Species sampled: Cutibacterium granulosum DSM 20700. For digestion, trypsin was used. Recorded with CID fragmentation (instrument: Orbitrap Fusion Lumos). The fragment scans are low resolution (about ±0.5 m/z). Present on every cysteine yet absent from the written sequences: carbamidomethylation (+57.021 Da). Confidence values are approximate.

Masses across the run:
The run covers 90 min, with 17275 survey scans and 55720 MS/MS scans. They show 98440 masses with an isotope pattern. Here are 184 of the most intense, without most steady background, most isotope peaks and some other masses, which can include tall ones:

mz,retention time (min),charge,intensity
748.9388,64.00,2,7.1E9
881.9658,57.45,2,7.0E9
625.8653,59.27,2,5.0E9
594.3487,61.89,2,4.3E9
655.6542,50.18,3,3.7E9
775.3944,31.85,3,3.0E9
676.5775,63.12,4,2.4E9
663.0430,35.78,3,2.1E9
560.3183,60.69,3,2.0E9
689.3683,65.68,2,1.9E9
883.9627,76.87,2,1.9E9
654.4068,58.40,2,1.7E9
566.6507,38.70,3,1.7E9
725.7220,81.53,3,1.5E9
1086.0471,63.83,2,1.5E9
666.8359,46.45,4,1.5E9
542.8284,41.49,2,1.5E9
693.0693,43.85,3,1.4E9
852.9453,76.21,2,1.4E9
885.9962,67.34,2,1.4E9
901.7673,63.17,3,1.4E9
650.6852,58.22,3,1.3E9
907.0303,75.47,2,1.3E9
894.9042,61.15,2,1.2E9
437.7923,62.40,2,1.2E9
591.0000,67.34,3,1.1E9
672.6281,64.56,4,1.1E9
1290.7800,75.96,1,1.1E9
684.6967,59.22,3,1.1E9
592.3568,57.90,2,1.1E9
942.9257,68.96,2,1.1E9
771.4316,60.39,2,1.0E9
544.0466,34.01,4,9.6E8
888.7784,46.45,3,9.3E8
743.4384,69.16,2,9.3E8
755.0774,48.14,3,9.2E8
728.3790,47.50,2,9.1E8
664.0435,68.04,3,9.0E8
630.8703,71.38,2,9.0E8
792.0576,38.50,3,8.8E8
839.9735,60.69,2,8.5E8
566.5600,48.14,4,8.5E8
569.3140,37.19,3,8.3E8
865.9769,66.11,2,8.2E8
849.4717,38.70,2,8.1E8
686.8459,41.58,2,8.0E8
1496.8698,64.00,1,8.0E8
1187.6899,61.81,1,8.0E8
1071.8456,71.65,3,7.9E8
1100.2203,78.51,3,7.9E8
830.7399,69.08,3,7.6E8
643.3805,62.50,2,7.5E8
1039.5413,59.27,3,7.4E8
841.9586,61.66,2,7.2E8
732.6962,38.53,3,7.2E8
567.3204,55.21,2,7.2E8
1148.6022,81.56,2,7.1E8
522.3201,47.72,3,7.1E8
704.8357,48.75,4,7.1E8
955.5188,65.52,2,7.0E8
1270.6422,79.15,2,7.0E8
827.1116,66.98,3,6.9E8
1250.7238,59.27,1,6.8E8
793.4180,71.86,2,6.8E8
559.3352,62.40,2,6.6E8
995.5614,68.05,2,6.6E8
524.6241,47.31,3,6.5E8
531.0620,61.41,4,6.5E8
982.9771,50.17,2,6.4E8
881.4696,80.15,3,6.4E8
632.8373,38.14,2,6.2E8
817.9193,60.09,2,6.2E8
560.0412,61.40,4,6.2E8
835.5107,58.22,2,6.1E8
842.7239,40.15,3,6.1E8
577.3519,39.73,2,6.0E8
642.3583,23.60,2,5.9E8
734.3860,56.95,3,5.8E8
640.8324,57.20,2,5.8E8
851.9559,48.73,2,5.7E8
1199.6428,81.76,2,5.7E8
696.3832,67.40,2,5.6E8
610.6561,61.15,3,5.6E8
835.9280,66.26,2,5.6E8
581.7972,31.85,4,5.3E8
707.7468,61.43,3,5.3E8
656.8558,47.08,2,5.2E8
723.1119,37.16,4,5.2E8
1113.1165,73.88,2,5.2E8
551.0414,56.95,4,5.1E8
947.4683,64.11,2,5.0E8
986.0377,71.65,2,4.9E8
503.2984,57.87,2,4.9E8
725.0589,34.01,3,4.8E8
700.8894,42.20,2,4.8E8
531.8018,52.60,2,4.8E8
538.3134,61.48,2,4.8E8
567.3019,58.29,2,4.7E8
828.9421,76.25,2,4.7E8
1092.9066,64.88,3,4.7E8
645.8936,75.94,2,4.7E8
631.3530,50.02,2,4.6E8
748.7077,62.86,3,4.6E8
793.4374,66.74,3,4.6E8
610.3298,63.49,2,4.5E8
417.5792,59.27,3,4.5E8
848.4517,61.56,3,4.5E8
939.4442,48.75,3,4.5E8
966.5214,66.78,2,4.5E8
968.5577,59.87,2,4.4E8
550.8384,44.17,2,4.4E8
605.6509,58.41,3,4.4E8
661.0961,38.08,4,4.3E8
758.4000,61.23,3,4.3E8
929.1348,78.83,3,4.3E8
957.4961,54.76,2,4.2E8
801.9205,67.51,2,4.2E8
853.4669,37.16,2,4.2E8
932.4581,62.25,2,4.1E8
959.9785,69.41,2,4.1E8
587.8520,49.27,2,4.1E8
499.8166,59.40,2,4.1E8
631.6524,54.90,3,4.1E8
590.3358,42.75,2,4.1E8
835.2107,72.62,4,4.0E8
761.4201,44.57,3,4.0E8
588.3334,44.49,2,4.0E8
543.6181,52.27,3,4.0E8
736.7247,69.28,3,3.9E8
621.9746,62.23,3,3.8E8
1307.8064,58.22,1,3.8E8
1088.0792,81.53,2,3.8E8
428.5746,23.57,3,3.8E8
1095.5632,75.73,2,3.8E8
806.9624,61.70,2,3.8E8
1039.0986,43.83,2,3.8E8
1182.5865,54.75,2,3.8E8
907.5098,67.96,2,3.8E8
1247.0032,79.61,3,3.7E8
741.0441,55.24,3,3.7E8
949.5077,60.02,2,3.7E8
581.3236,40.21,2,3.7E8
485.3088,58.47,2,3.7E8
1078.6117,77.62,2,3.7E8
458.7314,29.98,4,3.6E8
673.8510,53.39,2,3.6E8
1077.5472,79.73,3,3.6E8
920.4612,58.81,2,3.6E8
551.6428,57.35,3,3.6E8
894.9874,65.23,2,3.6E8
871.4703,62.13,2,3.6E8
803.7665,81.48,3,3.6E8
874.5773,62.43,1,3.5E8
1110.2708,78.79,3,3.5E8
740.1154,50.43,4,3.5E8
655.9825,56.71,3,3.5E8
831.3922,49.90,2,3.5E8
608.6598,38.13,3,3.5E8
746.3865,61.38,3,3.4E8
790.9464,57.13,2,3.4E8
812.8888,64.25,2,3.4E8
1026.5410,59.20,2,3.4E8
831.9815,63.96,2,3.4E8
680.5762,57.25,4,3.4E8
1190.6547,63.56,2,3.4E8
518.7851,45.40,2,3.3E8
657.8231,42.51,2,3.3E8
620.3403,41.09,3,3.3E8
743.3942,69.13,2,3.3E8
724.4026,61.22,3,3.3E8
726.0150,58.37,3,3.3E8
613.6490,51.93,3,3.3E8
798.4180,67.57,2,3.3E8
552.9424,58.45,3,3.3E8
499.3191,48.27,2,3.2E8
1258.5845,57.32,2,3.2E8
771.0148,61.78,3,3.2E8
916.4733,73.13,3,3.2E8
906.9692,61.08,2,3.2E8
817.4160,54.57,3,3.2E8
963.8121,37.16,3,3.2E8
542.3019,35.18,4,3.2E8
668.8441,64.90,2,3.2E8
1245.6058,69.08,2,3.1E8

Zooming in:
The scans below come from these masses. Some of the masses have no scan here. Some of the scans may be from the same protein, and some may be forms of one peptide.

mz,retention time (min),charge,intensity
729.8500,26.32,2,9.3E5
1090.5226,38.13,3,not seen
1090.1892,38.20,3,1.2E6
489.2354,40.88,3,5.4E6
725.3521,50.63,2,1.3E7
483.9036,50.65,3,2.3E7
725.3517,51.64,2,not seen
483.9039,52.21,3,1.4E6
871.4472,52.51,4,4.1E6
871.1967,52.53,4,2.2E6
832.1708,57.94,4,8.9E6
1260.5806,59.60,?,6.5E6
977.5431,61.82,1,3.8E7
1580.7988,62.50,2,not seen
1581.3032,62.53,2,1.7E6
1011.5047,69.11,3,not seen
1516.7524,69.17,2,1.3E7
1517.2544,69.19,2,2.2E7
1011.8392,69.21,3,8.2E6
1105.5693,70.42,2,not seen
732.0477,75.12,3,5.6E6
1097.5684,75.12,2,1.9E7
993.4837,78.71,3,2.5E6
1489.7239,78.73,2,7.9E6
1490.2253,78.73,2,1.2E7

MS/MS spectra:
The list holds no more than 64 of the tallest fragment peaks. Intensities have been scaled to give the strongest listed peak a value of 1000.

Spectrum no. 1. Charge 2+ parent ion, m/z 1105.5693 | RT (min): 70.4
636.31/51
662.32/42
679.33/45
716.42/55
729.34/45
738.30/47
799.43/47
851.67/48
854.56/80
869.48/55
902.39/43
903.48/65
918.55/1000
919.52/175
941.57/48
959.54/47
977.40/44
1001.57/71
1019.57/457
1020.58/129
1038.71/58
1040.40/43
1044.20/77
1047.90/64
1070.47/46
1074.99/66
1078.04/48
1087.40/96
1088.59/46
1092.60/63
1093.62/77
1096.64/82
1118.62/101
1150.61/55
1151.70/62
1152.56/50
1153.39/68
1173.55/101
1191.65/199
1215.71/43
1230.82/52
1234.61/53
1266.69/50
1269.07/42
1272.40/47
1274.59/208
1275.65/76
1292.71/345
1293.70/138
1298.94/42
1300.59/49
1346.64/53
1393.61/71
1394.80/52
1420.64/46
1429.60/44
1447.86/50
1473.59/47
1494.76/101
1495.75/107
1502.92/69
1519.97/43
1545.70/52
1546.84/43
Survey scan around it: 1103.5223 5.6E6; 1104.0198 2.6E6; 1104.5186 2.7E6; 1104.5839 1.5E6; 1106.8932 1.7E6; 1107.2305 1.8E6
Fragment assignments: 918.55 y8; 1019.57 y9 +T; 1118.62 y10 +V; 1393.61 y12 +CD; 1494.76 y13 +T; 716.42 b7; 1092.60 b10 +TCD; 1191.65 b11 +V; 1292.71 b12 +T; 1001.57 y9-H2O; 1215.71 y11-H2O; 799.43 b8-H2O; 959.54 b9-H2O; 1173.55 b11-H2O; 1274.59 b12-H2O; 1096.64 parent-H2O 2+; 919.52 y8 isotope; 1020.58 y9 isotope; 1275.65 b12-H2O isotope; 1293.70 b12 isotope; 1394.80 y12 isotope; 1495.75 y13 isotope
Interpretation: ALVTAFLTCDVTPTM(+15.99)DLVAR
Match probability: 90%
From: Dihydrolipoamide acetyltransferase component of pyruvate dehydrogenase complex (H641_02588, U1F171)

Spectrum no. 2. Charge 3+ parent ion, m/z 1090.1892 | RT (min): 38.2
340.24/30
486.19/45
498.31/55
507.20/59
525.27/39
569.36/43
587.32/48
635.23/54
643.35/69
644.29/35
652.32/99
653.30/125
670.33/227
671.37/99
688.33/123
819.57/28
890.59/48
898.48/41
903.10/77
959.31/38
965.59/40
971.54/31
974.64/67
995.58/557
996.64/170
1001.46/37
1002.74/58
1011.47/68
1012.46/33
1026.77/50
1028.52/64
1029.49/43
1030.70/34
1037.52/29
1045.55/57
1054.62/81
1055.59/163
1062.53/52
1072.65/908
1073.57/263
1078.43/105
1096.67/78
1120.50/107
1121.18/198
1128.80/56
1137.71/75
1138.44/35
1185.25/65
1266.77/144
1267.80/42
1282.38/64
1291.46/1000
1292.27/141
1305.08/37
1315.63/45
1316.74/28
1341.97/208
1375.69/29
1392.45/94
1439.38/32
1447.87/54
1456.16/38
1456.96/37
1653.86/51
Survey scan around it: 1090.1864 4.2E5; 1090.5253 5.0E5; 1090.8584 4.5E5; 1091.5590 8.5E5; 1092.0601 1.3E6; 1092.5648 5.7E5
Fragment assignments: 643.35 y6; 898.48 y9 +PSA; 995.58 y10 +P; 498.31 y10 2+; 1096.67 y11 +T; 1266.77 y13 +GL; 903.10 y18 2+; 1120.50 y23 2+; 1185.25 y24 2+ +E; 1291.46 y26 2+ +PD; 1341.97 y27 2+ +T; 1392.45 y28 2+ +T; 486.19 b5; 587.32 b6 +T; 688.33 b7 +T; 1137.71 b23 2+; 340.24 b4-H2O; 569.36 b6-H2O; 670.33 b7-H2O; 1011.47 b10-H2O; 1375.69 b14-H2O; 644.29 y6 isotope; 671.37 b7-H2O isotope; 996.64 y10 isotope; 1267.80 y13 isotope
Interpretation: GATQQTTPDEPPVAASAHQDGLTPPSAPAGQDR
Match probability: 90%
From: Dihydrolipoamide acetyltransferase component of pyruvate dehydrogenase complex (H641_02588, U1F171)

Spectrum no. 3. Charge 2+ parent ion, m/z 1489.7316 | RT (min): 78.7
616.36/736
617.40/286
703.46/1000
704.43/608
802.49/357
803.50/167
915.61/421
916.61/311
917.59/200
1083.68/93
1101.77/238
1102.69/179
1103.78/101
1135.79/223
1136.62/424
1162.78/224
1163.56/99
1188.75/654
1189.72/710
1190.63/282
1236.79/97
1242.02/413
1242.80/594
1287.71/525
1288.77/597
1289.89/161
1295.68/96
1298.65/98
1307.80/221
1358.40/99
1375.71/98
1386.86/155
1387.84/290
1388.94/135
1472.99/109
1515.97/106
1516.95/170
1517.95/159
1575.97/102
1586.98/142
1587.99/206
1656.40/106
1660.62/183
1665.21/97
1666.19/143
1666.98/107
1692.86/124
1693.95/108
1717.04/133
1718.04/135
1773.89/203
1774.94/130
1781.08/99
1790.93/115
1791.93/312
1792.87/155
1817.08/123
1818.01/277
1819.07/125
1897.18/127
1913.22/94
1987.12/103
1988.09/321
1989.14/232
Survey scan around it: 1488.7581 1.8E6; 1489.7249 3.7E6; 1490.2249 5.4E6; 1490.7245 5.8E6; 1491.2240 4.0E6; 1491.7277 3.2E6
Fragment assignments: 616.36 y6; 703.46 y7 +S; 802.49 y8 +V; 915.61 y9 +L; 1101.77 y10 +W; 1188.75 y11 +S; 1287.71 y12 +V; 1386.86 y13 +V; 1515.97 y14 +E; 1586.98 y15 +A; 1817.08 y17 +TE; 1987.12 y19 +GL; 1135.79 y22 2+ +PGE; 1242.02 y24 2+ +PD; 1162.78 b11; 1790.93 b17; 1083.68 y10-H2O; 617.40 y6 isotope; 803.50 y8 isotope; 916.61 y9 isotope; 1102.69 y10 isotope
Interpretation: TYTMPDPGEGLTEAEVVSWLVSPGDTVK
Match probability: 90%
From: Dihydrolipoamide acetyltransferase component of pyruvate dehydrogenase complex (H641_02588, U1F171)

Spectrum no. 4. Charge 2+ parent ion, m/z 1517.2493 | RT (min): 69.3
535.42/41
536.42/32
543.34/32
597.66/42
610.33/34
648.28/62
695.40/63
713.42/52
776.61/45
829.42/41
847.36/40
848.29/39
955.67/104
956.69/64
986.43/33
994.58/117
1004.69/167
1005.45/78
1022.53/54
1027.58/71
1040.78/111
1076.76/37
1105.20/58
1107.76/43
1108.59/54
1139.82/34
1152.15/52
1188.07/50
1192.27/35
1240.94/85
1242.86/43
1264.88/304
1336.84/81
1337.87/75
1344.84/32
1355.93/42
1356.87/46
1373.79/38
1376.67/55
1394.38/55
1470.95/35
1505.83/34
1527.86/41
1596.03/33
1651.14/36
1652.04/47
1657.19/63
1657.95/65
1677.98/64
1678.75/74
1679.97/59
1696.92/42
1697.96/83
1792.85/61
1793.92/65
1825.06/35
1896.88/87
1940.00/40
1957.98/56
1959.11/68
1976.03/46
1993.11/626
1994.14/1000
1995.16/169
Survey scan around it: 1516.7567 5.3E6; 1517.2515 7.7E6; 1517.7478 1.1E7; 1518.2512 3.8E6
Fragment assignments: 776.61 y6; 994.58 y8 +FA; 1107.76 y9 +L; 1336.84 y11 +TQ; 1596.03 y14 +SGD; 1696.92 y15 +T; 1896.88 y17 +AQ(+0.98); 1994.14 y18 +P; 1264.88 y23 2+; 1040.78 b10; 1697.96 b17; 1976.03 y18-H2O; 713.42 b7-H2O; 1022.53 b10-H2O; 1995.16 y18 isotope
Interpretation: TTDSTPQPVIPAQ(+0.98)TSGDTQLFAQSWISR
Match probability: 55%
Next best: TTDSTPQPVIPAQTSGDTQ(+0.98)LFAQSWISR, probability 25%
From: Dihydrolipoamide acetyltransferase component of pyruvate dehydrogenase complex (H641_02588, U1F171)

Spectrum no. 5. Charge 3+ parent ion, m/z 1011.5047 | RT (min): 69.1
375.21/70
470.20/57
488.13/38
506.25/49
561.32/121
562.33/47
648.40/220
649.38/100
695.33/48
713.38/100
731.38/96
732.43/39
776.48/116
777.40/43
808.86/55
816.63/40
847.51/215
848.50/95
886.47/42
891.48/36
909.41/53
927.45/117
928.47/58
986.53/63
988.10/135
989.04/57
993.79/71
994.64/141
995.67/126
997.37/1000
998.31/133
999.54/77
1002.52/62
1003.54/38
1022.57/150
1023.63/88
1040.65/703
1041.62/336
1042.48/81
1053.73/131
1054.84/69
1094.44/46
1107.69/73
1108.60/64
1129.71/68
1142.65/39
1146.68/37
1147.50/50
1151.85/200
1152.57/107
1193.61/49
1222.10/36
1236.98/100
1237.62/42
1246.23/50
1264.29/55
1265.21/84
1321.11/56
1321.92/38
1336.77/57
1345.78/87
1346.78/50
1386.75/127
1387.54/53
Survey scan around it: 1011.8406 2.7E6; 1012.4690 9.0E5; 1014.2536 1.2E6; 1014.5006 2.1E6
Fragment assignments: 375.21 y3 +ISR; 561.32 y4 +W; 648.40 y5 +S; 776.48 y6 +Q; 847.51 y7 +A; 994.64 y8 +F; 1107.69 y9 +L; 997.37 y18 2+; 1053.73 y19 2+ +I; 1151.85 y21 2+ +PV; 1264.29 y23 2+ +PQ; 506.25 b5; 731.38 b7 +PQ; 927.45 b9 +PV; 1040.65 b10 +I; 1236.98 b24 2+; 988.10 y18-H2O 2+; 1142.65 y21-H2O 2+; 713.38 b7-H2O; 909.41 b9-H2O; 1022.57 b10-H2O; 562.33 y4 isotope; 649.38 y5 isotope; 732.43 b7 isotope; 777.40 y6 isotope; 848.50 y7 isotope; 928.47 b9 isotope; 1023.63 b10-H2O isotope; 1041.62 b10 isotope; 1108.60 y9 isotope
Interpretation: TTDSTPQPVIPAQTSGDTQLFAQSWISR
Match probability: 90%
From: Dihydrolipoamide acetyltransferase component of pyruvate dehydrogenase complex (H641_02588, U1F171)

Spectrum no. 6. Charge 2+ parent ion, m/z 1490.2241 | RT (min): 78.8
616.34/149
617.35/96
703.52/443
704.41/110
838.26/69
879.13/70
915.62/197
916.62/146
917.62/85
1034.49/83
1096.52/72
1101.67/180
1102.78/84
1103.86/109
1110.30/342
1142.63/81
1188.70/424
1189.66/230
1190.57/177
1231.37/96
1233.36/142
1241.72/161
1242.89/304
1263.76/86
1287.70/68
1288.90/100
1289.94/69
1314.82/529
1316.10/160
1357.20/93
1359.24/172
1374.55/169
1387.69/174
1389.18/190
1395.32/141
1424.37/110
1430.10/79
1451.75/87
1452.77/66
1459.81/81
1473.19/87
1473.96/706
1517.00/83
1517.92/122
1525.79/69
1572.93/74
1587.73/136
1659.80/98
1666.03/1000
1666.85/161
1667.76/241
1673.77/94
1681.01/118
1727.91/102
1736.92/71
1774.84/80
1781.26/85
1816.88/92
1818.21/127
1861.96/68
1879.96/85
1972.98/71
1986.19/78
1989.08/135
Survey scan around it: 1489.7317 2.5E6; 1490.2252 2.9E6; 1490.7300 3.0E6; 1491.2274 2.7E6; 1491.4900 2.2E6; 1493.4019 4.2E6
Fragment assignments: 616.34 y6; 703.52 y7 +S; 915.62 y9 +LV; 1101.67 y10 +W; 1188.70 y11 +S; 1287.70 y12 +V; 1816.88 y17; 1241.72 y24 2+; 1263.76 b12; 1374.55 b13-H2O; 1673.77 b16-H2O; 704.41 y7 isotope; 916.62 y9 isotope; 1102.78 y10 isotope; 1189.66 y11 isotope
Interpretation: TYTMPDPGEGLTEAEVVSWLVSPGDTVK selected as M+1
Match probability: 90%
From: Dihydrolipoamide acetyltransferase component of pyruvate dehydrogenase complex (H641_02588, U1F171)

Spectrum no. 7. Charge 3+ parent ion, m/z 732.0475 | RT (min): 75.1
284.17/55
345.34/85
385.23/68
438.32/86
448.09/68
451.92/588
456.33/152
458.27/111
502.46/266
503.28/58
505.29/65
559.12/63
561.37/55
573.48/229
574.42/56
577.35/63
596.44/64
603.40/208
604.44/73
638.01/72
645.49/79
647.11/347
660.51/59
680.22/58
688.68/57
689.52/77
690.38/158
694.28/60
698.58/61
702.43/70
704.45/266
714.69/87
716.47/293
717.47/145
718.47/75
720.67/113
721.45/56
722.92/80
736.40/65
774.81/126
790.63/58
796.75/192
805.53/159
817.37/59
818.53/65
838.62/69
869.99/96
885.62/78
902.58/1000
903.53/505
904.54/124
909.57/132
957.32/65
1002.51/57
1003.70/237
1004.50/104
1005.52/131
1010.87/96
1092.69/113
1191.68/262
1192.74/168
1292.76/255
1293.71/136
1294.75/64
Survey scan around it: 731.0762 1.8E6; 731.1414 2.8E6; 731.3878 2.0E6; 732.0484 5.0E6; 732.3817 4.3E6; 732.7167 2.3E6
Compared with scan 1, this peptide measures about 16.00 Da lighter. The peaks in common include scan 1's b7, b10, b11 and b12. Shifted by that mass: scan 1's y8 to 902.58, y9 to 1003.70.
Fragment assignments: 345.34 y3 +VAR; 458.27 y4 +L; 573.48 y5 +D; 704.45 y6 +M; 805.53 y7 +T; 902.58 y8 +P; 451.92 y8 2+; 1003.70 y9 +T; 502.46 y9 2+; 689.52 y12 2+ +CDV; 796.75 y14 2+ +LT; 869.99 y15 2+ +F; 1005.52 y18 2+ +VTA; 284.17 b3 +ALV; 385.23 b4 +T; 456.33 b5 +A; 603.40 b6 +F; 716.47 b7 +L; 1092.69 b10 +TCD; 1191.68 b11 +V; 596.44 b11 2+; 1292.76 b12 +T; 647.11 b12 2+; 1010.87 b19 2+; 885.62 y8-NH3; 438.32 b5-H2O; 698.58 b7-H2O; 638.01 b12-H2O 2+; 574.42 y5 isotope; 604.44 b6 isotope; 717.47 b7 isotope; 903.53 y8 isotope; 1192.74 b11 isotope; 1293.71 b12 isotope
Interpretation: ALVTAFLTCDVTPTMDLVAR
Match probability: 99%
From: Dihydrolipoamide acetyltransferase component of pyruvate dehydrogenase complex (H641_02588, U1F171)

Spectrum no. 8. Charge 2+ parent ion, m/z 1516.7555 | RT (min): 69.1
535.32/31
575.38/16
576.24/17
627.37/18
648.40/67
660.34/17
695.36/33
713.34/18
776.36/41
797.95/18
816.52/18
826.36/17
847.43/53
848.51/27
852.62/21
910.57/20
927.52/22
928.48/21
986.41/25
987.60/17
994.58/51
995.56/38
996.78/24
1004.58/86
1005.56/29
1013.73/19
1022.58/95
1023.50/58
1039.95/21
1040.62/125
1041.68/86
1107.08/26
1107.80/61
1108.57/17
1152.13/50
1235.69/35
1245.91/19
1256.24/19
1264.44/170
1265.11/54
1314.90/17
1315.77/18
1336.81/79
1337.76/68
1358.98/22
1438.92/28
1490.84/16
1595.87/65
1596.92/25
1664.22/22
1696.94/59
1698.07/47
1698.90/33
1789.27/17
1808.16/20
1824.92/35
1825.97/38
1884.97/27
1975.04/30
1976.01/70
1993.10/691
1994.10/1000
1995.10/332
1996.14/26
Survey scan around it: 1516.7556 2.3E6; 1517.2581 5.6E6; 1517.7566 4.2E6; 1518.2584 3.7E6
The same neutral mass as scan 5, at another charge and at about the same time. Recurring here: that scan's b9, b10, y5, y6, y7, y8, y9 and y23 2+.
Fragment assignments: 648.40 y5; 776.36 y6 +Q; 847.43 y7 +A; 994.58 y8 +F; 1107.80 y9 +L; 1235.69 y10 +Q; 1595.87 y14; 1824.92 y16 +QT; 1993.10 y18 +PA; 1264.44 y23 2+; 927.52 b9; 1040.62 b10 +I; 1490.84 y13-H2O; 1975.04 y18-H2O; 1976.01 y18-NH3; 910.57 b9-NH3; 1022.58 b10-H2O; 848.51 y7 isotope; 995.56 y8 isotope; 1041.68 b10 isotope; 1596.92 y14 isotope; 1825.97 y16 isotope; 1994.10 y18 isotope
Interpretation: TTDSTPQPVIPAQTSGDTQLFAQSWISR
Match probability: 99%
From: Dihydrolipoamide acetyltransferase component of pyruvate dehydrogenase complex (H641_02588, U1F171)

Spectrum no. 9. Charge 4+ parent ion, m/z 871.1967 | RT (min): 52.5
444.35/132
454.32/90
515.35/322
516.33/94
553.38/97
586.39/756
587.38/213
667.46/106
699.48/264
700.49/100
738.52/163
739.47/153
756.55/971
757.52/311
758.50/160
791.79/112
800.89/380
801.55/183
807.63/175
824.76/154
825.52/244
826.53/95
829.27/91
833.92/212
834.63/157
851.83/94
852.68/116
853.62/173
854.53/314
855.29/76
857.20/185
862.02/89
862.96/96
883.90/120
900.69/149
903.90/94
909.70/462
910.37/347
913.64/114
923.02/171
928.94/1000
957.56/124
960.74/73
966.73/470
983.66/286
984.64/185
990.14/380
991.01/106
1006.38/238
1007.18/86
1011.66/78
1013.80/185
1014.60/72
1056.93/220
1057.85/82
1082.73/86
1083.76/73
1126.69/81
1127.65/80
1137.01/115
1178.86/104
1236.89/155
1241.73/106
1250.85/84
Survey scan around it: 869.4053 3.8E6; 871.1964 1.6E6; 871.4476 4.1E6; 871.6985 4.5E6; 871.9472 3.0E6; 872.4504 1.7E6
Fragment assignments: 444.35 y4; 515.35 y5 +A; 586.39 y6 +A; 699.48 y7 +I; 756.55 y8 +G; 983.66 y10 +NL; 1082.73 y11 +V; 857.20 y16 2+; 913.64 y17 2+ +I; 1006.38 y19 2+ +GQ; 1056.93 y20 2+ +T; 1178.86 y22 2+ +DE; 454.32 b4; 553.38 b5 +V; 667.46 b6 +N; 738.52 b7 +A; 825.52 b8 +S; 1011.66 b9 +W; 1126.69 b10 +D; 800.89 b21 3+; 928.94 b25 3+; 990.14 b27 3+ +IA; 516.33 y5 isotope; 587.38 y6 isotope; 700.49 y7 isotope; 757.52 y8 isotope; 826.53 b8 isotope; 984.64 y10 isotope; 1083.76 y11 isotope
Interpretation: RTPVVNASWDDETGQIVHHEQVNLGIAAATPR
Match probability: 99%
From: Dihydrolipoamide acetyltransferase component of pyruvate dehydrogenase complex (H641_02588, U1F171)

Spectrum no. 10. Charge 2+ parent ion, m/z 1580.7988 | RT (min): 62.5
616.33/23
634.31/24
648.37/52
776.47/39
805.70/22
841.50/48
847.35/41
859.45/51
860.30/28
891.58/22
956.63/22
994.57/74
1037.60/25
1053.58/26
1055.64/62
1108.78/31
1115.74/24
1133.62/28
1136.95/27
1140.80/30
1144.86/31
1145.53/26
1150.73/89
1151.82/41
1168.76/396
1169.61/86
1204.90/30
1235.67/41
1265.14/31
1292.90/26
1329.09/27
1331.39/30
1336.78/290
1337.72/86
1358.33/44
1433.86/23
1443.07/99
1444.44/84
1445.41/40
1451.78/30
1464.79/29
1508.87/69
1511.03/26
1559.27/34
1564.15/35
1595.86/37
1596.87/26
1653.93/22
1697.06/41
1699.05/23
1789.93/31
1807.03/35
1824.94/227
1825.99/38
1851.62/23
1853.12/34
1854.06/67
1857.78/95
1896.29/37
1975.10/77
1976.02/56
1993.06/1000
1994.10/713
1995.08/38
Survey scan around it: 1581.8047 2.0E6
Against scan 8, the neutral mass is about 128.09 Da heavier. Recurring here: scan 8's y5, y6, y8, y10, y14 and y18. Moved by the same mass: that scan's b9 to 1055.64 (b10 here), b10 to 1168.76 (b11 here).
Fragment assignments: 648.37 y5; 776.47 y6 +Q; 994.57 y8 +FA; 1235.67 y10 +QL; 1451.78 y12 +DT; 1508.87 y13 +G; 1595.86 y14 +S; 1993.06 y18; 1053.58 y19 2+ +I; 1358.33 y25 2+; 634.31 b6; 859.45 b8 +PQ; 956.63 b9 +P; 1055.64 b10 +V; 1168.76 b11 +I; 1464.79 b14 +PAQ; 1433.86 y12-H2O; 1975.10 y18-H2O; 616.33 b6-H2O; 841.50 b8-H2O; 1037.60 b10-H2O; 1150.73 b11-H2O; 1140.80 a11; 1336.78 y11 or b13; 1824.94 y16 or b18; 860.30 b8 isotope; 1169.61 b11 isotope; 1596.87 y14 isotope; 1994.10 y18 isotope
Interpretation: KTTDSTPQPVIPAQTSGDTQLFAQSWISR
Match probability: 99%
From: Dihydrolipoamide acetyltransferase component of pyruvate dehydrogenase complex (H641_02588, U1F171)

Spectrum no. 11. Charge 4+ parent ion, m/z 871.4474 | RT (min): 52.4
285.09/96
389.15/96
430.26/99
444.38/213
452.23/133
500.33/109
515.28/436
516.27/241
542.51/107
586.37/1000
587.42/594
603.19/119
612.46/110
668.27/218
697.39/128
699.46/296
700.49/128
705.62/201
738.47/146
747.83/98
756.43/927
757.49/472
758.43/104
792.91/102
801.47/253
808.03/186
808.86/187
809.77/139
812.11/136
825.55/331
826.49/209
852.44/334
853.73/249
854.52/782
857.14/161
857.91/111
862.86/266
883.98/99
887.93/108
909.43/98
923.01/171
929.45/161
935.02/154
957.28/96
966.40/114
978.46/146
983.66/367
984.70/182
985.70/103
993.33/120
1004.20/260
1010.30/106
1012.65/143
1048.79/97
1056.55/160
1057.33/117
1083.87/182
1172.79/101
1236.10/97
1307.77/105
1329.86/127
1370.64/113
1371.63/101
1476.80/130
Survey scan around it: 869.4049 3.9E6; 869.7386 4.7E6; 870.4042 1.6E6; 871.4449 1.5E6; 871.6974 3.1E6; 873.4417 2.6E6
Fragment assignments: 444.38 y4; 515.28 y5 +A; 586.37 y6 +A; 699.46 y7 +I; 756.43 y8 +G; 983.66 y10 +NL; 1476.80 y14; 857.14 y16 2+ +VH; 1056.55 y20 2+; 1236.10 y23 2+ +DDE; 738.47 b7; 825.55 b8 +S; 1370.64 b12; 935.02 b17 2+; 852.44 y9-NH3; 700.49 y7 isotope; 757.49 y8 isotope; 826.49 b8 isotope; 984.70 y10 isotope; 1371.63 b12 isotope
Interpretation: RTPVVNASWDDETGQIVHHEQVNLGIAAATPR selected as M+1
Match probability: 60%
Next best: RTPVVN(+0.98)ASWDDETGQIVHHEQVNLGIAAATPR, probability 35%
From: Dihydrolipoamide acetyltransferase component of pyruvate dehydrogenase complex (H641_02588, U1F171)

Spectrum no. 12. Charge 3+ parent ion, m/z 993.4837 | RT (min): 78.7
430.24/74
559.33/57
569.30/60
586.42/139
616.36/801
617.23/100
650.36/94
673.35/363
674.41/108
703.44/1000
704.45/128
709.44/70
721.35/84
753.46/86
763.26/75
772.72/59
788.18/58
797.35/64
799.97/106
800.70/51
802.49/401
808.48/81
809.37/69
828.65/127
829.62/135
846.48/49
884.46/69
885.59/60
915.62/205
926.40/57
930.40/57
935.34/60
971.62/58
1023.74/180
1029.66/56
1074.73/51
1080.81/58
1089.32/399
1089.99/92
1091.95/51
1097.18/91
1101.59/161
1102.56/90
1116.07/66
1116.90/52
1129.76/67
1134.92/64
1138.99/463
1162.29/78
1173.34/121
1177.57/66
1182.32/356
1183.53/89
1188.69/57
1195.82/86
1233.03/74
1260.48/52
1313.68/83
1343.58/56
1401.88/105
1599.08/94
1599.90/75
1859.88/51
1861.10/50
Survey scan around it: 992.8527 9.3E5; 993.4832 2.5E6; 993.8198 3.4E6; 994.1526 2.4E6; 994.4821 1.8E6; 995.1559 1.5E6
The same neutral mass as scan 3, at another charge and at about the same time. The peaks in common include that scan's y6, y7, y8, y9, y10 and y11.
Fragment assignments: 616.36 y6; 703.44 y7 +S; 802.49 y8 +V; 915.62 y9 +L; 1101.59 y10 +W; 1188.69 y11 +S; 709.44 b6; 1089.32 b20 2+; 1138.99 b21 2+ +V; 1182.32 b22 2+ +S; 1859.88 b18-H2O; 930.40 b18-H2O 2+; 1023.74 b19-H2O 2+; 1129.76 b21-H2O 2+; 1173.34 b22-H2O 2+; 617.23 y6 isotope; 704.45 y7 isotope; 1102.56 y10 isotope
Interpretation: TYTMPDPGEGLTEAEVVSWLVSPGDTVK
Match probability: 90%
From: Dihydrolipoamide acetyltransferase component of pyruvate dehydrogenase complex (H641_02588, U1F171)

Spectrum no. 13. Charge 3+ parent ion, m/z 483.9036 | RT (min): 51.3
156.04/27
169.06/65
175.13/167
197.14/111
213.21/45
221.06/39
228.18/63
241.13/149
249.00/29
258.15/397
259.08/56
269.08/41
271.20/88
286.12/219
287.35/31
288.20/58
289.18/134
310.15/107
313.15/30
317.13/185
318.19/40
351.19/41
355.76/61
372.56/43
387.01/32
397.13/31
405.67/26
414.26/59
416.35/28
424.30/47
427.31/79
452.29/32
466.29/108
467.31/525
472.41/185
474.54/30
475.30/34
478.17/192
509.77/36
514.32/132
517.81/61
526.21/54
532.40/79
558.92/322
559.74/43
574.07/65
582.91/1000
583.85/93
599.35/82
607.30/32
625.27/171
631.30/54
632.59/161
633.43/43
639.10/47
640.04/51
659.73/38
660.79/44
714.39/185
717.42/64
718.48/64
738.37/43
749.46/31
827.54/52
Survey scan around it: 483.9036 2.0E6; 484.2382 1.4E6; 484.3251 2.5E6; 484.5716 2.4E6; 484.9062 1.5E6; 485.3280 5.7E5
Fragment assignments: 175.13 y1 +R; 427.31 y3 +DH; 631.30 y5 +GF; 532.40 y9 2+; 582.91 y10 2+ +T; 632.59 y11 2+ +V; 286.12 b2 +WV; 310.15 b5 2+ +TTM; 258.15 a2; 478.17 parent-H2O 3+
Interpretation: WVTTMSLGFDHR
Match probability: 99%
From: Dihydrolipoamide acetyltransferase component of pyruvate dehydrogenase complex (H641_02588, U1F171)

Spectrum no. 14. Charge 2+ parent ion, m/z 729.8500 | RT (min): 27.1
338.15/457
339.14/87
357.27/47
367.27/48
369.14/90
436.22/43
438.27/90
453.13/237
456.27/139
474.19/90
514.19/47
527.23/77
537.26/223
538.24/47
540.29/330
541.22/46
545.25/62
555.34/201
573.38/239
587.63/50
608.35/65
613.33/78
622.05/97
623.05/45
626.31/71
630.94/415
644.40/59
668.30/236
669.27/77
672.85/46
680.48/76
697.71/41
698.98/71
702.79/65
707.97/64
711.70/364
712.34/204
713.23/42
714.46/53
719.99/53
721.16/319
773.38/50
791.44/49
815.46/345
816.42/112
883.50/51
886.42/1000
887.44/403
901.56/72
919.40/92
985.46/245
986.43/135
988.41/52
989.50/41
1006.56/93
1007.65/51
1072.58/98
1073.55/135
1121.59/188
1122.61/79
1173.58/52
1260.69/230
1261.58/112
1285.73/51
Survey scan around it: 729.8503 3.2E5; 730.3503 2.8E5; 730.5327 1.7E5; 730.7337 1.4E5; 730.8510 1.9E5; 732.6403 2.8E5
Fragment assignments: no assignments
Interpretation: unidentified

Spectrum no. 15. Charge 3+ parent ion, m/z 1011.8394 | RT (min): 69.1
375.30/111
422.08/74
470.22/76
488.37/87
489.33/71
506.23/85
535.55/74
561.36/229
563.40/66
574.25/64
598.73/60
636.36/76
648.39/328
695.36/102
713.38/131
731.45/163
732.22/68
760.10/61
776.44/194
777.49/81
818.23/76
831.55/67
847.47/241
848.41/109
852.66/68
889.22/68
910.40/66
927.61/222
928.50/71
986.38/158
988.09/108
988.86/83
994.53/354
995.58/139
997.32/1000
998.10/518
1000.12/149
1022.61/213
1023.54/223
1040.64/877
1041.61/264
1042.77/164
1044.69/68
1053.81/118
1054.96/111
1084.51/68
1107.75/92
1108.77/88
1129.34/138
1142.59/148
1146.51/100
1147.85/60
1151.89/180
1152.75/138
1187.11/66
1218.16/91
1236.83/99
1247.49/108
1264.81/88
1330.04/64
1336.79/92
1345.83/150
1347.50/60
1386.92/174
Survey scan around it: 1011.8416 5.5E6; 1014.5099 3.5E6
Fragment assignments: 375.30 y3 +ISR; 561.36 y4 +W; 648.39 y5 +S; 776.44 y6 +Q; 847.47 y7 +A; 994.53 y8 +F; 1107.75 y9 +L; 1336.79 y11 +TQ; 997.32 y18 2+; 1053.81 y19 2+ +I; 1151.89 y21 2+ +PV; 506.23 b5; 731.45 b7 +PQ; 927.61 b9 +PV; 1040.64 b10 +I; 1129.34 b22 2+; 1236.83 b24 2+ +QS; 988.09 y18-H2O 2+; 1044.69 y19-H2O 2+; 1142.59 y21-H2O 2+; 713.38 b7-H2O; 910.40 b9-NH3; 1022.61 b10-H2O; 1023.54 b10-NH3; 1084.51 b21-H2O 2+; 777.49 y6 isotope; 848.41 y7 isotope; 928.50 b9 isotope; 995.58 y8 isotope; 1041.61 b10 isotope
Interpretation: TTDSTPQPVIPAQTSGDTQLFAQSWISR selected as M+1
Match probability: 50%
Next best: TTDSTPQPVIPAQTSGDTQ(+0.98)LFAQSWISR, probability 25%; TTDSTPQPVIPAQ(+0.98)TSGDTQLFAQSWISR, probability 10%
From: Dihydrolipoamide acetyltransferase component of pyruvate dehydrogenase complex (H641_02588, U1F171)

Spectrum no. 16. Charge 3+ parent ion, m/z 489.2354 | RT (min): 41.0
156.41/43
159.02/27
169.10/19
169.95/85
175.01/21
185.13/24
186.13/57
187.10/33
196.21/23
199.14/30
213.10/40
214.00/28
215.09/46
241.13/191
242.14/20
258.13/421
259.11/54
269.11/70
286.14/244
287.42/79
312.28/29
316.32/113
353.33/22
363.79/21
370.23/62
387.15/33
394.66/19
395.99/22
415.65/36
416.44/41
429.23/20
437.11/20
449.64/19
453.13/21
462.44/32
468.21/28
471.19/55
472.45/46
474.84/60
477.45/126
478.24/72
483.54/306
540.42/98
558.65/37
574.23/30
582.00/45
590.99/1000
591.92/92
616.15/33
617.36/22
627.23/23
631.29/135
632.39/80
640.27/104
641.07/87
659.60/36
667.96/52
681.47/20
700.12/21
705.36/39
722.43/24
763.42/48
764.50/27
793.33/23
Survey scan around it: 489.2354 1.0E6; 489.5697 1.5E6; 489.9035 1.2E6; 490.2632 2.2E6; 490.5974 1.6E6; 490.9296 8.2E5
Against scan 13, the neutral mass is about 16.00 Da heavier. Recurring here: that scan's b2, y1 and y5. Shifted by that mass, divided by the ion's charge: that scan's y9 2+ to 540.42, y10 2+ to 590.99, y11 2+ to 640.27.
Fragment assignments: 175.01 y1 +R; 312.28 y2 +H; 574.23 y4 +FD; 631.29 y5 +G; 316.32 y5 2+; 540.42 y9 2+; 590.99 y10 2+ +T; 640.27 y11 2+ +V; 286.14 b2 +WV; 387.15 b3 +T; 722.43 b6 +TM(+15.99)S; 258.13 a2; 483.54 parent-H2O 3+
Interpretation: WVTTM(+15.99)SLGFDHR
Match probability: 99%
From: Dihydrolipoamide acetyltransferase component of pyruvate dehydrogenase complex (H641_02588, U1F171)

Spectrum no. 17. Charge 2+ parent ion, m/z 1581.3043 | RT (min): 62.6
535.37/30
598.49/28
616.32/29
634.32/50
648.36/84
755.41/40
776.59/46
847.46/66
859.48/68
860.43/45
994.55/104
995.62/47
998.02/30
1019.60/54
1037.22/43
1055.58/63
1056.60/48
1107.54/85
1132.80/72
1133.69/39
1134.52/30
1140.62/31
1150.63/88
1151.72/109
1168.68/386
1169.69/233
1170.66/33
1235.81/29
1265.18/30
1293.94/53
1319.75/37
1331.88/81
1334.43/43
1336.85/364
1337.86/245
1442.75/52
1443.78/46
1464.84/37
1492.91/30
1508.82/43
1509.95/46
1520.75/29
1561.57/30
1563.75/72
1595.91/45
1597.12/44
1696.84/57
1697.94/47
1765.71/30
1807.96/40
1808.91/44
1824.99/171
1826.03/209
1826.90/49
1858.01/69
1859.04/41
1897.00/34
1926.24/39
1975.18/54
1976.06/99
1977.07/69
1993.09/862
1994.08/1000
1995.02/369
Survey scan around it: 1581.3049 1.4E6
Fragment assignments: 648.36 y5; 776.59 y6 +Q; 847.46 y7 +A; 994.55 y8 +F; 1107.54 y9 +L; 1235.81 y10 +Q; 1508.82 y13 +GDT; 1595.91 y14 +S; 1696.84 y15 +T; 1993.09 y18 +PAQ; 634.32 b6; 859.48 b8 +PQ; 1055.58 b10 +PV; 1168.68 b11 +I; 1464.84 b14 +PAQ; 1976.06 y18-NH3; 616.32 b6-H2O; 1150.63 b11-H2O; 1140.62 a11; 1151.72 b11-NH3 or y21 2+; 1336.85 y11 or b13; 1824.99 y16 or b18; 860.43 b8 isotope; 995.62 y8 isotope; 1056.60 b10 isotope; 1169.69 b11 isotope; 1509.95 y13 isotope; 1697.94 y15 isotope; 1977.07 y18-NH3 isotope; 1994.08 y18 isotope
Interpretation: KTTDSTPQPVIPAQTSGDTQLFAQSWISR selected as M+1
Match probability: 85%
Next best: KTTDSTPQPVIPAQTSGDTQ(+0.98)LFAQSWISR, probability 10%
From: Dihydrolipoamide acetyltransferase component of pyruvate dehydrogenase complex (H641_02588, U1F171)

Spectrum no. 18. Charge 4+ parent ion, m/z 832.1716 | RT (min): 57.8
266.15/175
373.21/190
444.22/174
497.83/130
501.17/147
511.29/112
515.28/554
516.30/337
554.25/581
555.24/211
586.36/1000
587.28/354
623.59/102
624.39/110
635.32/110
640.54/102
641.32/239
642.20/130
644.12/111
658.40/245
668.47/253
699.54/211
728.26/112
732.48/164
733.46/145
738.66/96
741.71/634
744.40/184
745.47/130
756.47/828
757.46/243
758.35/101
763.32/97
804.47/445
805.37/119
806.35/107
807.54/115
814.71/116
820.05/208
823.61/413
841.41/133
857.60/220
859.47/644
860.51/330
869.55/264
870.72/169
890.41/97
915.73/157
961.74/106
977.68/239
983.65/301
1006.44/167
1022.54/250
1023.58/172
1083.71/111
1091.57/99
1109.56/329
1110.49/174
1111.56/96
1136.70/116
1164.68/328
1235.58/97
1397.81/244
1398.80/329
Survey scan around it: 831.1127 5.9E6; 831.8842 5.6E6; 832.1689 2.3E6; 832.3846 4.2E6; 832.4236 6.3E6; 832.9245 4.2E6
Compared with scan 9, the neutral mass is about 156.10 Da lighter. The peaks in common include that scan's y4, y5, y6, y7, y8, y10 and y19 2+. Shifted by that mass: that scan's b6 to 511.29 (b5 here).
Fragment assignments: 373.21 y3 +TPR; 444.22 y4 +A; 515.28 y5 +A; 586.36 y6 +A; 699.54 y7 +I; 756.47 y8 +G; 869.55 y9 +L; 983.65 y10 +N; 977.68 y18 2+; 1006.44 y19 2+ +G; 511.29 b5; 820.05 b22 3+; 807.54 b15 2+ or y15 2+; 587.28 y6 isotope; 757.46 y8 isotope; 870.72 y9 isotope
Interpretation: TPVVNASWDDETGQIVHHEQVNLGIAAATPR
Match probability: 90%
From: Dihydrolipoamide acetyltransferase component of pyruvate dehydrogenase complex (H641_02588, U1F171)

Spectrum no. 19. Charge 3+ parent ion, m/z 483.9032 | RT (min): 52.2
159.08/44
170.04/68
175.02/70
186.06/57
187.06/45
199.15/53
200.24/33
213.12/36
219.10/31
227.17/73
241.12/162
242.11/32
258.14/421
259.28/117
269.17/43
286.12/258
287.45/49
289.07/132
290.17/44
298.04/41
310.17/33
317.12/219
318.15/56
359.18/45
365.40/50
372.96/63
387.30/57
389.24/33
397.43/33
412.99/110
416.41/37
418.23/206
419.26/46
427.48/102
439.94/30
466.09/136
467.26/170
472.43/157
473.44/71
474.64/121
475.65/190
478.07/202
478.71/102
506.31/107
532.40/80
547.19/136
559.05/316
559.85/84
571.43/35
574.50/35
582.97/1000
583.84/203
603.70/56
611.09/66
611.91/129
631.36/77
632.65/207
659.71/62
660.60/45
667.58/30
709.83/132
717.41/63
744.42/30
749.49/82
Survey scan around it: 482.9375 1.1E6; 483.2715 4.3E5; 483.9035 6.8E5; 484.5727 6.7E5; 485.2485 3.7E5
Same precursor as scan 13. The peaks in common include scan 13's b2, y1, y5, y9 2+, y10 2+ and y11 2+.
Fragment assignments: 175.02 y1 +R; 631.36 y5; 744.42 y6 +L; 532.40 y9 2+ +TMS; 582.97 y10 2+ +T; 632.65 y11 2+ +V; 286.12 b2 +WV; 387.30 b3 +T; 258.14 a2; 359.18 a3; 478.07 parent-H2O 3+
Interpretation: WVTTMSLGFDHR
Match probability: 99%
From: Dihydrolipoamide acetyltransferase component of pyruvate dehydrogenase complex (H641_02588, U1F171)

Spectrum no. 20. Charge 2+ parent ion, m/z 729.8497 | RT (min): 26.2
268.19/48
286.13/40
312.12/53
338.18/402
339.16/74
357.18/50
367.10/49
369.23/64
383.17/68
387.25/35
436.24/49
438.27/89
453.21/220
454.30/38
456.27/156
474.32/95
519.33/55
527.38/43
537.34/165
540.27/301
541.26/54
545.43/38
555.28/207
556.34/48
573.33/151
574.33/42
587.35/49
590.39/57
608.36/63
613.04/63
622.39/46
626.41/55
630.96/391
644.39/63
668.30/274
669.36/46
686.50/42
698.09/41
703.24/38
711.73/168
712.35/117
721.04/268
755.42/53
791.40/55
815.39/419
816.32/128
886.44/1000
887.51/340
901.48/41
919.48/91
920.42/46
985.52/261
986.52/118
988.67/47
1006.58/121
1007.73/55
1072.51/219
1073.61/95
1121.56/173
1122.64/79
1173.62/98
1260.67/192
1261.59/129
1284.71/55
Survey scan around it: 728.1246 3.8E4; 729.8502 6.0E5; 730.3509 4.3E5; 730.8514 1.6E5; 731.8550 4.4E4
Fragment assignments: no assignments
Interpretation: unassigned

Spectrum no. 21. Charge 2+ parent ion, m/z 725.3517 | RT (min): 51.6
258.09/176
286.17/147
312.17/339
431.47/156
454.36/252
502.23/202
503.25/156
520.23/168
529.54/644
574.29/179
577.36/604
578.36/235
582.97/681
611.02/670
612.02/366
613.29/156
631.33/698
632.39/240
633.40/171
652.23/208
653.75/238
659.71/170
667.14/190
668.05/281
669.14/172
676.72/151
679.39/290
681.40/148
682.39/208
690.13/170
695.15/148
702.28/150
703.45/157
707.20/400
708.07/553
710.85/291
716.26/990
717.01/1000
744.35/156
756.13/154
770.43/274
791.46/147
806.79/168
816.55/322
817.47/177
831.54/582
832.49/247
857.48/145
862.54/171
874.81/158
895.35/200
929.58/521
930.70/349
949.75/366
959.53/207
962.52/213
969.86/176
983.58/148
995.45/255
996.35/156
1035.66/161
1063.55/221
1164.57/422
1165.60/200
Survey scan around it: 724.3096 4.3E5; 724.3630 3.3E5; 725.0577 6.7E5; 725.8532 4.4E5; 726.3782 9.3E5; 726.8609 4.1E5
Same neutral mass as scan 13, in a different charge state and at about the same time. Shared peaks include scan 13's b2, y5 and y10 2+.
Fragment assignments: 312.17 y2 +HR; 574.29 y4 +FD; 631.33 y5 +G; 744.35 y6 +L; 831.54 y7 +S; 962.52 y8 +M; 1063.55 y9 +T; 1164.57 y10 +T; 582.97 y10 2+; 286.17 b2 +WV; 613.29 y5-H2O; 258.09 a2; 716.26 parent-H2O 2+; 632.39 y5 isotope; 832.49 y7 isotope; 1165.60 y10 isotope
Interpretation: WVTTMSLGFDHR
Match probability: 99%
From: Dihydrolipoamide acetyltransferase component of pyruvate dehydrogenase complex (H641_02588, U1F171)

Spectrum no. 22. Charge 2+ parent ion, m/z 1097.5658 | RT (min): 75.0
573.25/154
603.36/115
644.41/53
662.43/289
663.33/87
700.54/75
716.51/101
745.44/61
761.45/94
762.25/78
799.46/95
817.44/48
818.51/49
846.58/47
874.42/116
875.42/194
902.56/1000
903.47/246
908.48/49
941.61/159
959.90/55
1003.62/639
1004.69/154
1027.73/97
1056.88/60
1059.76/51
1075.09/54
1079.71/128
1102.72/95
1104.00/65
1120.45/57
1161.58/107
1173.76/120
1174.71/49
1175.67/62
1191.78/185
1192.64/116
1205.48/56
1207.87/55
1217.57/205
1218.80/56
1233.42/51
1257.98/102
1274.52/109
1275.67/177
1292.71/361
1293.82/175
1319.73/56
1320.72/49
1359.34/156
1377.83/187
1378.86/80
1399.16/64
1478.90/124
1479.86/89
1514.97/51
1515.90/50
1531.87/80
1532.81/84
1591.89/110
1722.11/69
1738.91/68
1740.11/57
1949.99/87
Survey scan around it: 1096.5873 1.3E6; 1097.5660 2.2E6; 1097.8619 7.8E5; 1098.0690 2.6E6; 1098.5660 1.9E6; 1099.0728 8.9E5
Same neutral mass as scan 7, in a different charge state and at about the same time. Recurring here: that scan's b6, b7, b11, b12, y5, y8 and y9.
Fragment assignments: 573.25 y5; 902.56 y8 +PTM; 1003.62 y9 +T; 1102.72 y10 +V; 1217.57 y11 +D; 1377.83 y12 +C; 1478.90 y13 +T; 1591.89 y14 +L; 1738.91 y15 +F; 603.36 b6; 716.51 b7 +L; 817.44 b8 +T; 1191.78 b11 +CDV; 1292.71 b12 +T; 799.46 b8-H2O; 1173.76 b11-H2O; 903.47 y8 isotope; 1004.69 y9 isotope; 1174.71 b11-H2O isotope; 1192.64 b11 isotope; 1293.82 b12 isotope; 1378.86 y12 isotope; 1479.86 y13 isotope; 1740.11 y15 isotope
Interpretation: ALVTAFLTCDVTPTMDLVAR
Match probability: 90%
From: Dihydrolipoamide acetyltransferase component of pyruvate dehydrogenase complex (H641_02588, U1F171)

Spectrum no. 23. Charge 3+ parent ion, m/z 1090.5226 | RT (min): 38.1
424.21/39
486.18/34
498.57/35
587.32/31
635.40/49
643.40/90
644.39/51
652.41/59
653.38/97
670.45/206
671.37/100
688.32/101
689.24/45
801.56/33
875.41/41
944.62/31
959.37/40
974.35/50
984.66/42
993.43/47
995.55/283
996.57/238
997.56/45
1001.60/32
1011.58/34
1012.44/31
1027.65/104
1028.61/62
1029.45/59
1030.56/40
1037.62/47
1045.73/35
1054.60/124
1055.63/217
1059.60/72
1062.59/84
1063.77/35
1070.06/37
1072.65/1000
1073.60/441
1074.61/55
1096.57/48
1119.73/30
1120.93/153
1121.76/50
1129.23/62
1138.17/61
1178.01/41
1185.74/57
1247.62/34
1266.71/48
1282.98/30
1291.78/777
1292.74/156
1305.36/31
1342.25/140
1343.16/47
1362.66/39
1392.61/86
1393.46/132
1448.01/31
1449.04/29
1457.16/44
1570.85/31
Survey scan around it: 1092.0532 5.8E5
Relative to scan 2, the neutral mass is about 1.00 Da heavier. Shared peaks include scan 2's y10, y11, y13, y23 2+, y24 2+, y26 2+, y27 2+ and y28 2+.
Fragment assignments: 643.40 y6; 801.56 y8 +SA; 995.55 y10 +PP; 1096.57 y11 +T; 1266.71 y13 +GL; 1072.65 y22 2+; 1120.93 y23 2+ +P; 1185.74 y24 2+ +E; 1291.78 y26 2+ +PD; 1342.25 y27 2+ +T; 1392.61 y28 2+ +T; 486.18 b5; 587.32 b6 +T; 688.32 b7 +T; 1138.17 b23 2+; 1362.66 b28 2+; 670.45 b7-H2O; 671.37 b7-H2O isotope; 689.24 b7 isotope
Interpretation: GATQQTTPDEPPVAASAHQ(+0.98)DGLTPPSAPAGQDR
Match probability: 85%
From: Dihydrolipoamide acetyltransferase component of pyruvate dehydrogenase complex (H641_02588, U1F171)

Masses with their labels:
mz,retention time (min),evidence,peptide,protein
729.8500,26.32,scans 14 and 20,unknown,-
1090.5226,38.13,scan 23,GATQQTTPDEPPVAASAHQ(+0.98)DGLTPPSAPAGQDR,Dihydrolipoamide acetyltransferase component of pyruvate dehydrogenase complex (U1F171)
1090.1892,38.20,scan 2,GATQQTTPDEPPVAASAHQDGLTPPSAPAGQDR,Dihydrolipoamide acetyltransferase component of pyruvate dehydrogenase complex (U1F171)
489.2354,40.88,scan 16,WVTTM(+15.99)SLGFDHR,Dihydrolipoamide acetyltransferase component of pyruvate dehydrogenase complex (U1F171)
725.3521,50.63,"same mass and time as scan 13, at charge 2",WVTTMSLGFDHR,Dihydrolipoamide acetyltransferase component of pyruvate dehydrogenase complex (U1F171)
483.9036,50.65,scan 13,WVTTMSLGFDHR,Dihydrolipoamide acetyltransferase component of pyruvate dehydrogenase complex (U1F171)
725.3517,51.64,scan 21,WVTTMSLGFDHR,Dihydrolipoamide acetyltransferase component of pyruvate dehydrogenase complex (U1F171)
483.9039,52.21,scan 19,WVTTMSLGFDHR,Dihydrolipoamide acetyltransferase component of pyruvate dehydrogenase complex (U1F171)
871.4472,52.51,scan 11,RTPVVNASWDDETGQIVHHEQVNLGIAAATPR selected as M+1 (uncertain),Dihydrolipoamide acetyltransferase component of pyruvate dehydrogenase complex (U1F171)
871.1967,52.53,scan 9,RTPVVNASWDDETGQIVHHEQVNLGIAAATPR,Dihydrolipoamide acetyltransferase component of pyruvate dehydrogenase complex (U1F171)
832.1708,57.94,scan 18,TPVVNASWDDETGQIVHHEQVNLGIAAATPR,Dihydrolipoamide acetyltransferase component of pyruvate dehydrogenase complex (U1F171)
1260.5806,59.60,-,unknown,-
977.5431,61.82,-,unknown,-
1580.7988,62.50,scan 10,KTTDSTPQPVIPAQTSGDTQLFAQSWISR,Dihydrolipoamide acetyltransferase component of pyruvate dehydrogenase complex (U1F171)
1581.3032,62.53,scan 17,KTTDSTPQPVIPAQTSGDTQLFAQSWISR selected as M+1,Dihydrolipoamide acetyltransferase component of pyruvate dehydrogenase complex (U1F171)
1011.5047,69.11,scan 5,TTDSTPQPVIPAQTSGDTQLFAQSWISR,Dihydrolipoamide acetyltransferase component of pyruvate dehydrogenase complex (U1F171)
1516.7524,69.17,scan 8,TTDSTPQPVIPAQTSGDTQLFAQSWISR,Dihydrolipoamide acetyltransferase component of pyruvate dehydrogenase complex (U1F171)
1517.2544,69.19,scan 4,TTDSTPQPVIPAQ(+0.98)TSGDTQLFAQSWISR (site uncertain),Dihydrolipoamide acetyltransferase component of pyruvate dehydrogenase complex (U1F171)
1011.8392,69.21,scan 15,TTDSTPQPVIPAQTSGDTQLFAQSWISR selected as M+1 (modification uncertain),Dihydrolipoamide acetyltransferase component of pyruvate dehydrogenase complex (U1F171)
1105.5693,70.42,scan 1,ALVTAFLTCDVTPTM(+15.99)DLVAR,Dihydrolipoamide acetyltransferase component of pyruvate dehydrogenase complex (U1F171)
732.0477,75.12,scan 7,ALVTAFLTCDVTPTMDLVAR,Dihydrolipoamide acetyltransferase component of pyruvate dehydrogenase complex (U1F171)
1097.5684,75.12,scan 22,ALVTAFLTCDVTPTMDLVAR,Dihydrolipoamide acetyltransferase component of pyruvate dehydrogenase complex (U1F171)
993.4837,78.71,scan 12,TYTMPDPGEGLTEAEVVSWLVSPGDTVK,Dihydrolipoamide acetyltransferase component of pyruvate dehydrogenase complex (U1F171)
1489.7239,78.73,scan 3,TYTMPDPGEGLTEAEVVSWLVSPGDTVK,Dihydrolipoamide acetyltransferase component of pyruvate dehydrogenase complex (U1F171)
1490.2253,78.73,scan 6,TYTMPDPGEGLTEAEVVSWLVSPGDTVK selected as M+1,Dihydrolipoamide acetyltransferase component of pyruvate dehydrogenase complex (U1F171)

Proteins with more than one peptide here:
- Scans 1, 2, 3, 4, 5, 6, 7, 8, 9, 10, 11, 12, 13, 15, 16, 17, 18, 19, 21, 22 and 23: 8 peptides of Dihydrolipoamide acetyltransferase component of pyruvate dehydrogenase complex (H641_02588, U1F171). These scans cover residues 3-30, 143-175, 258-286, 322-341, 369-400 and 493-504 of its 531 residues.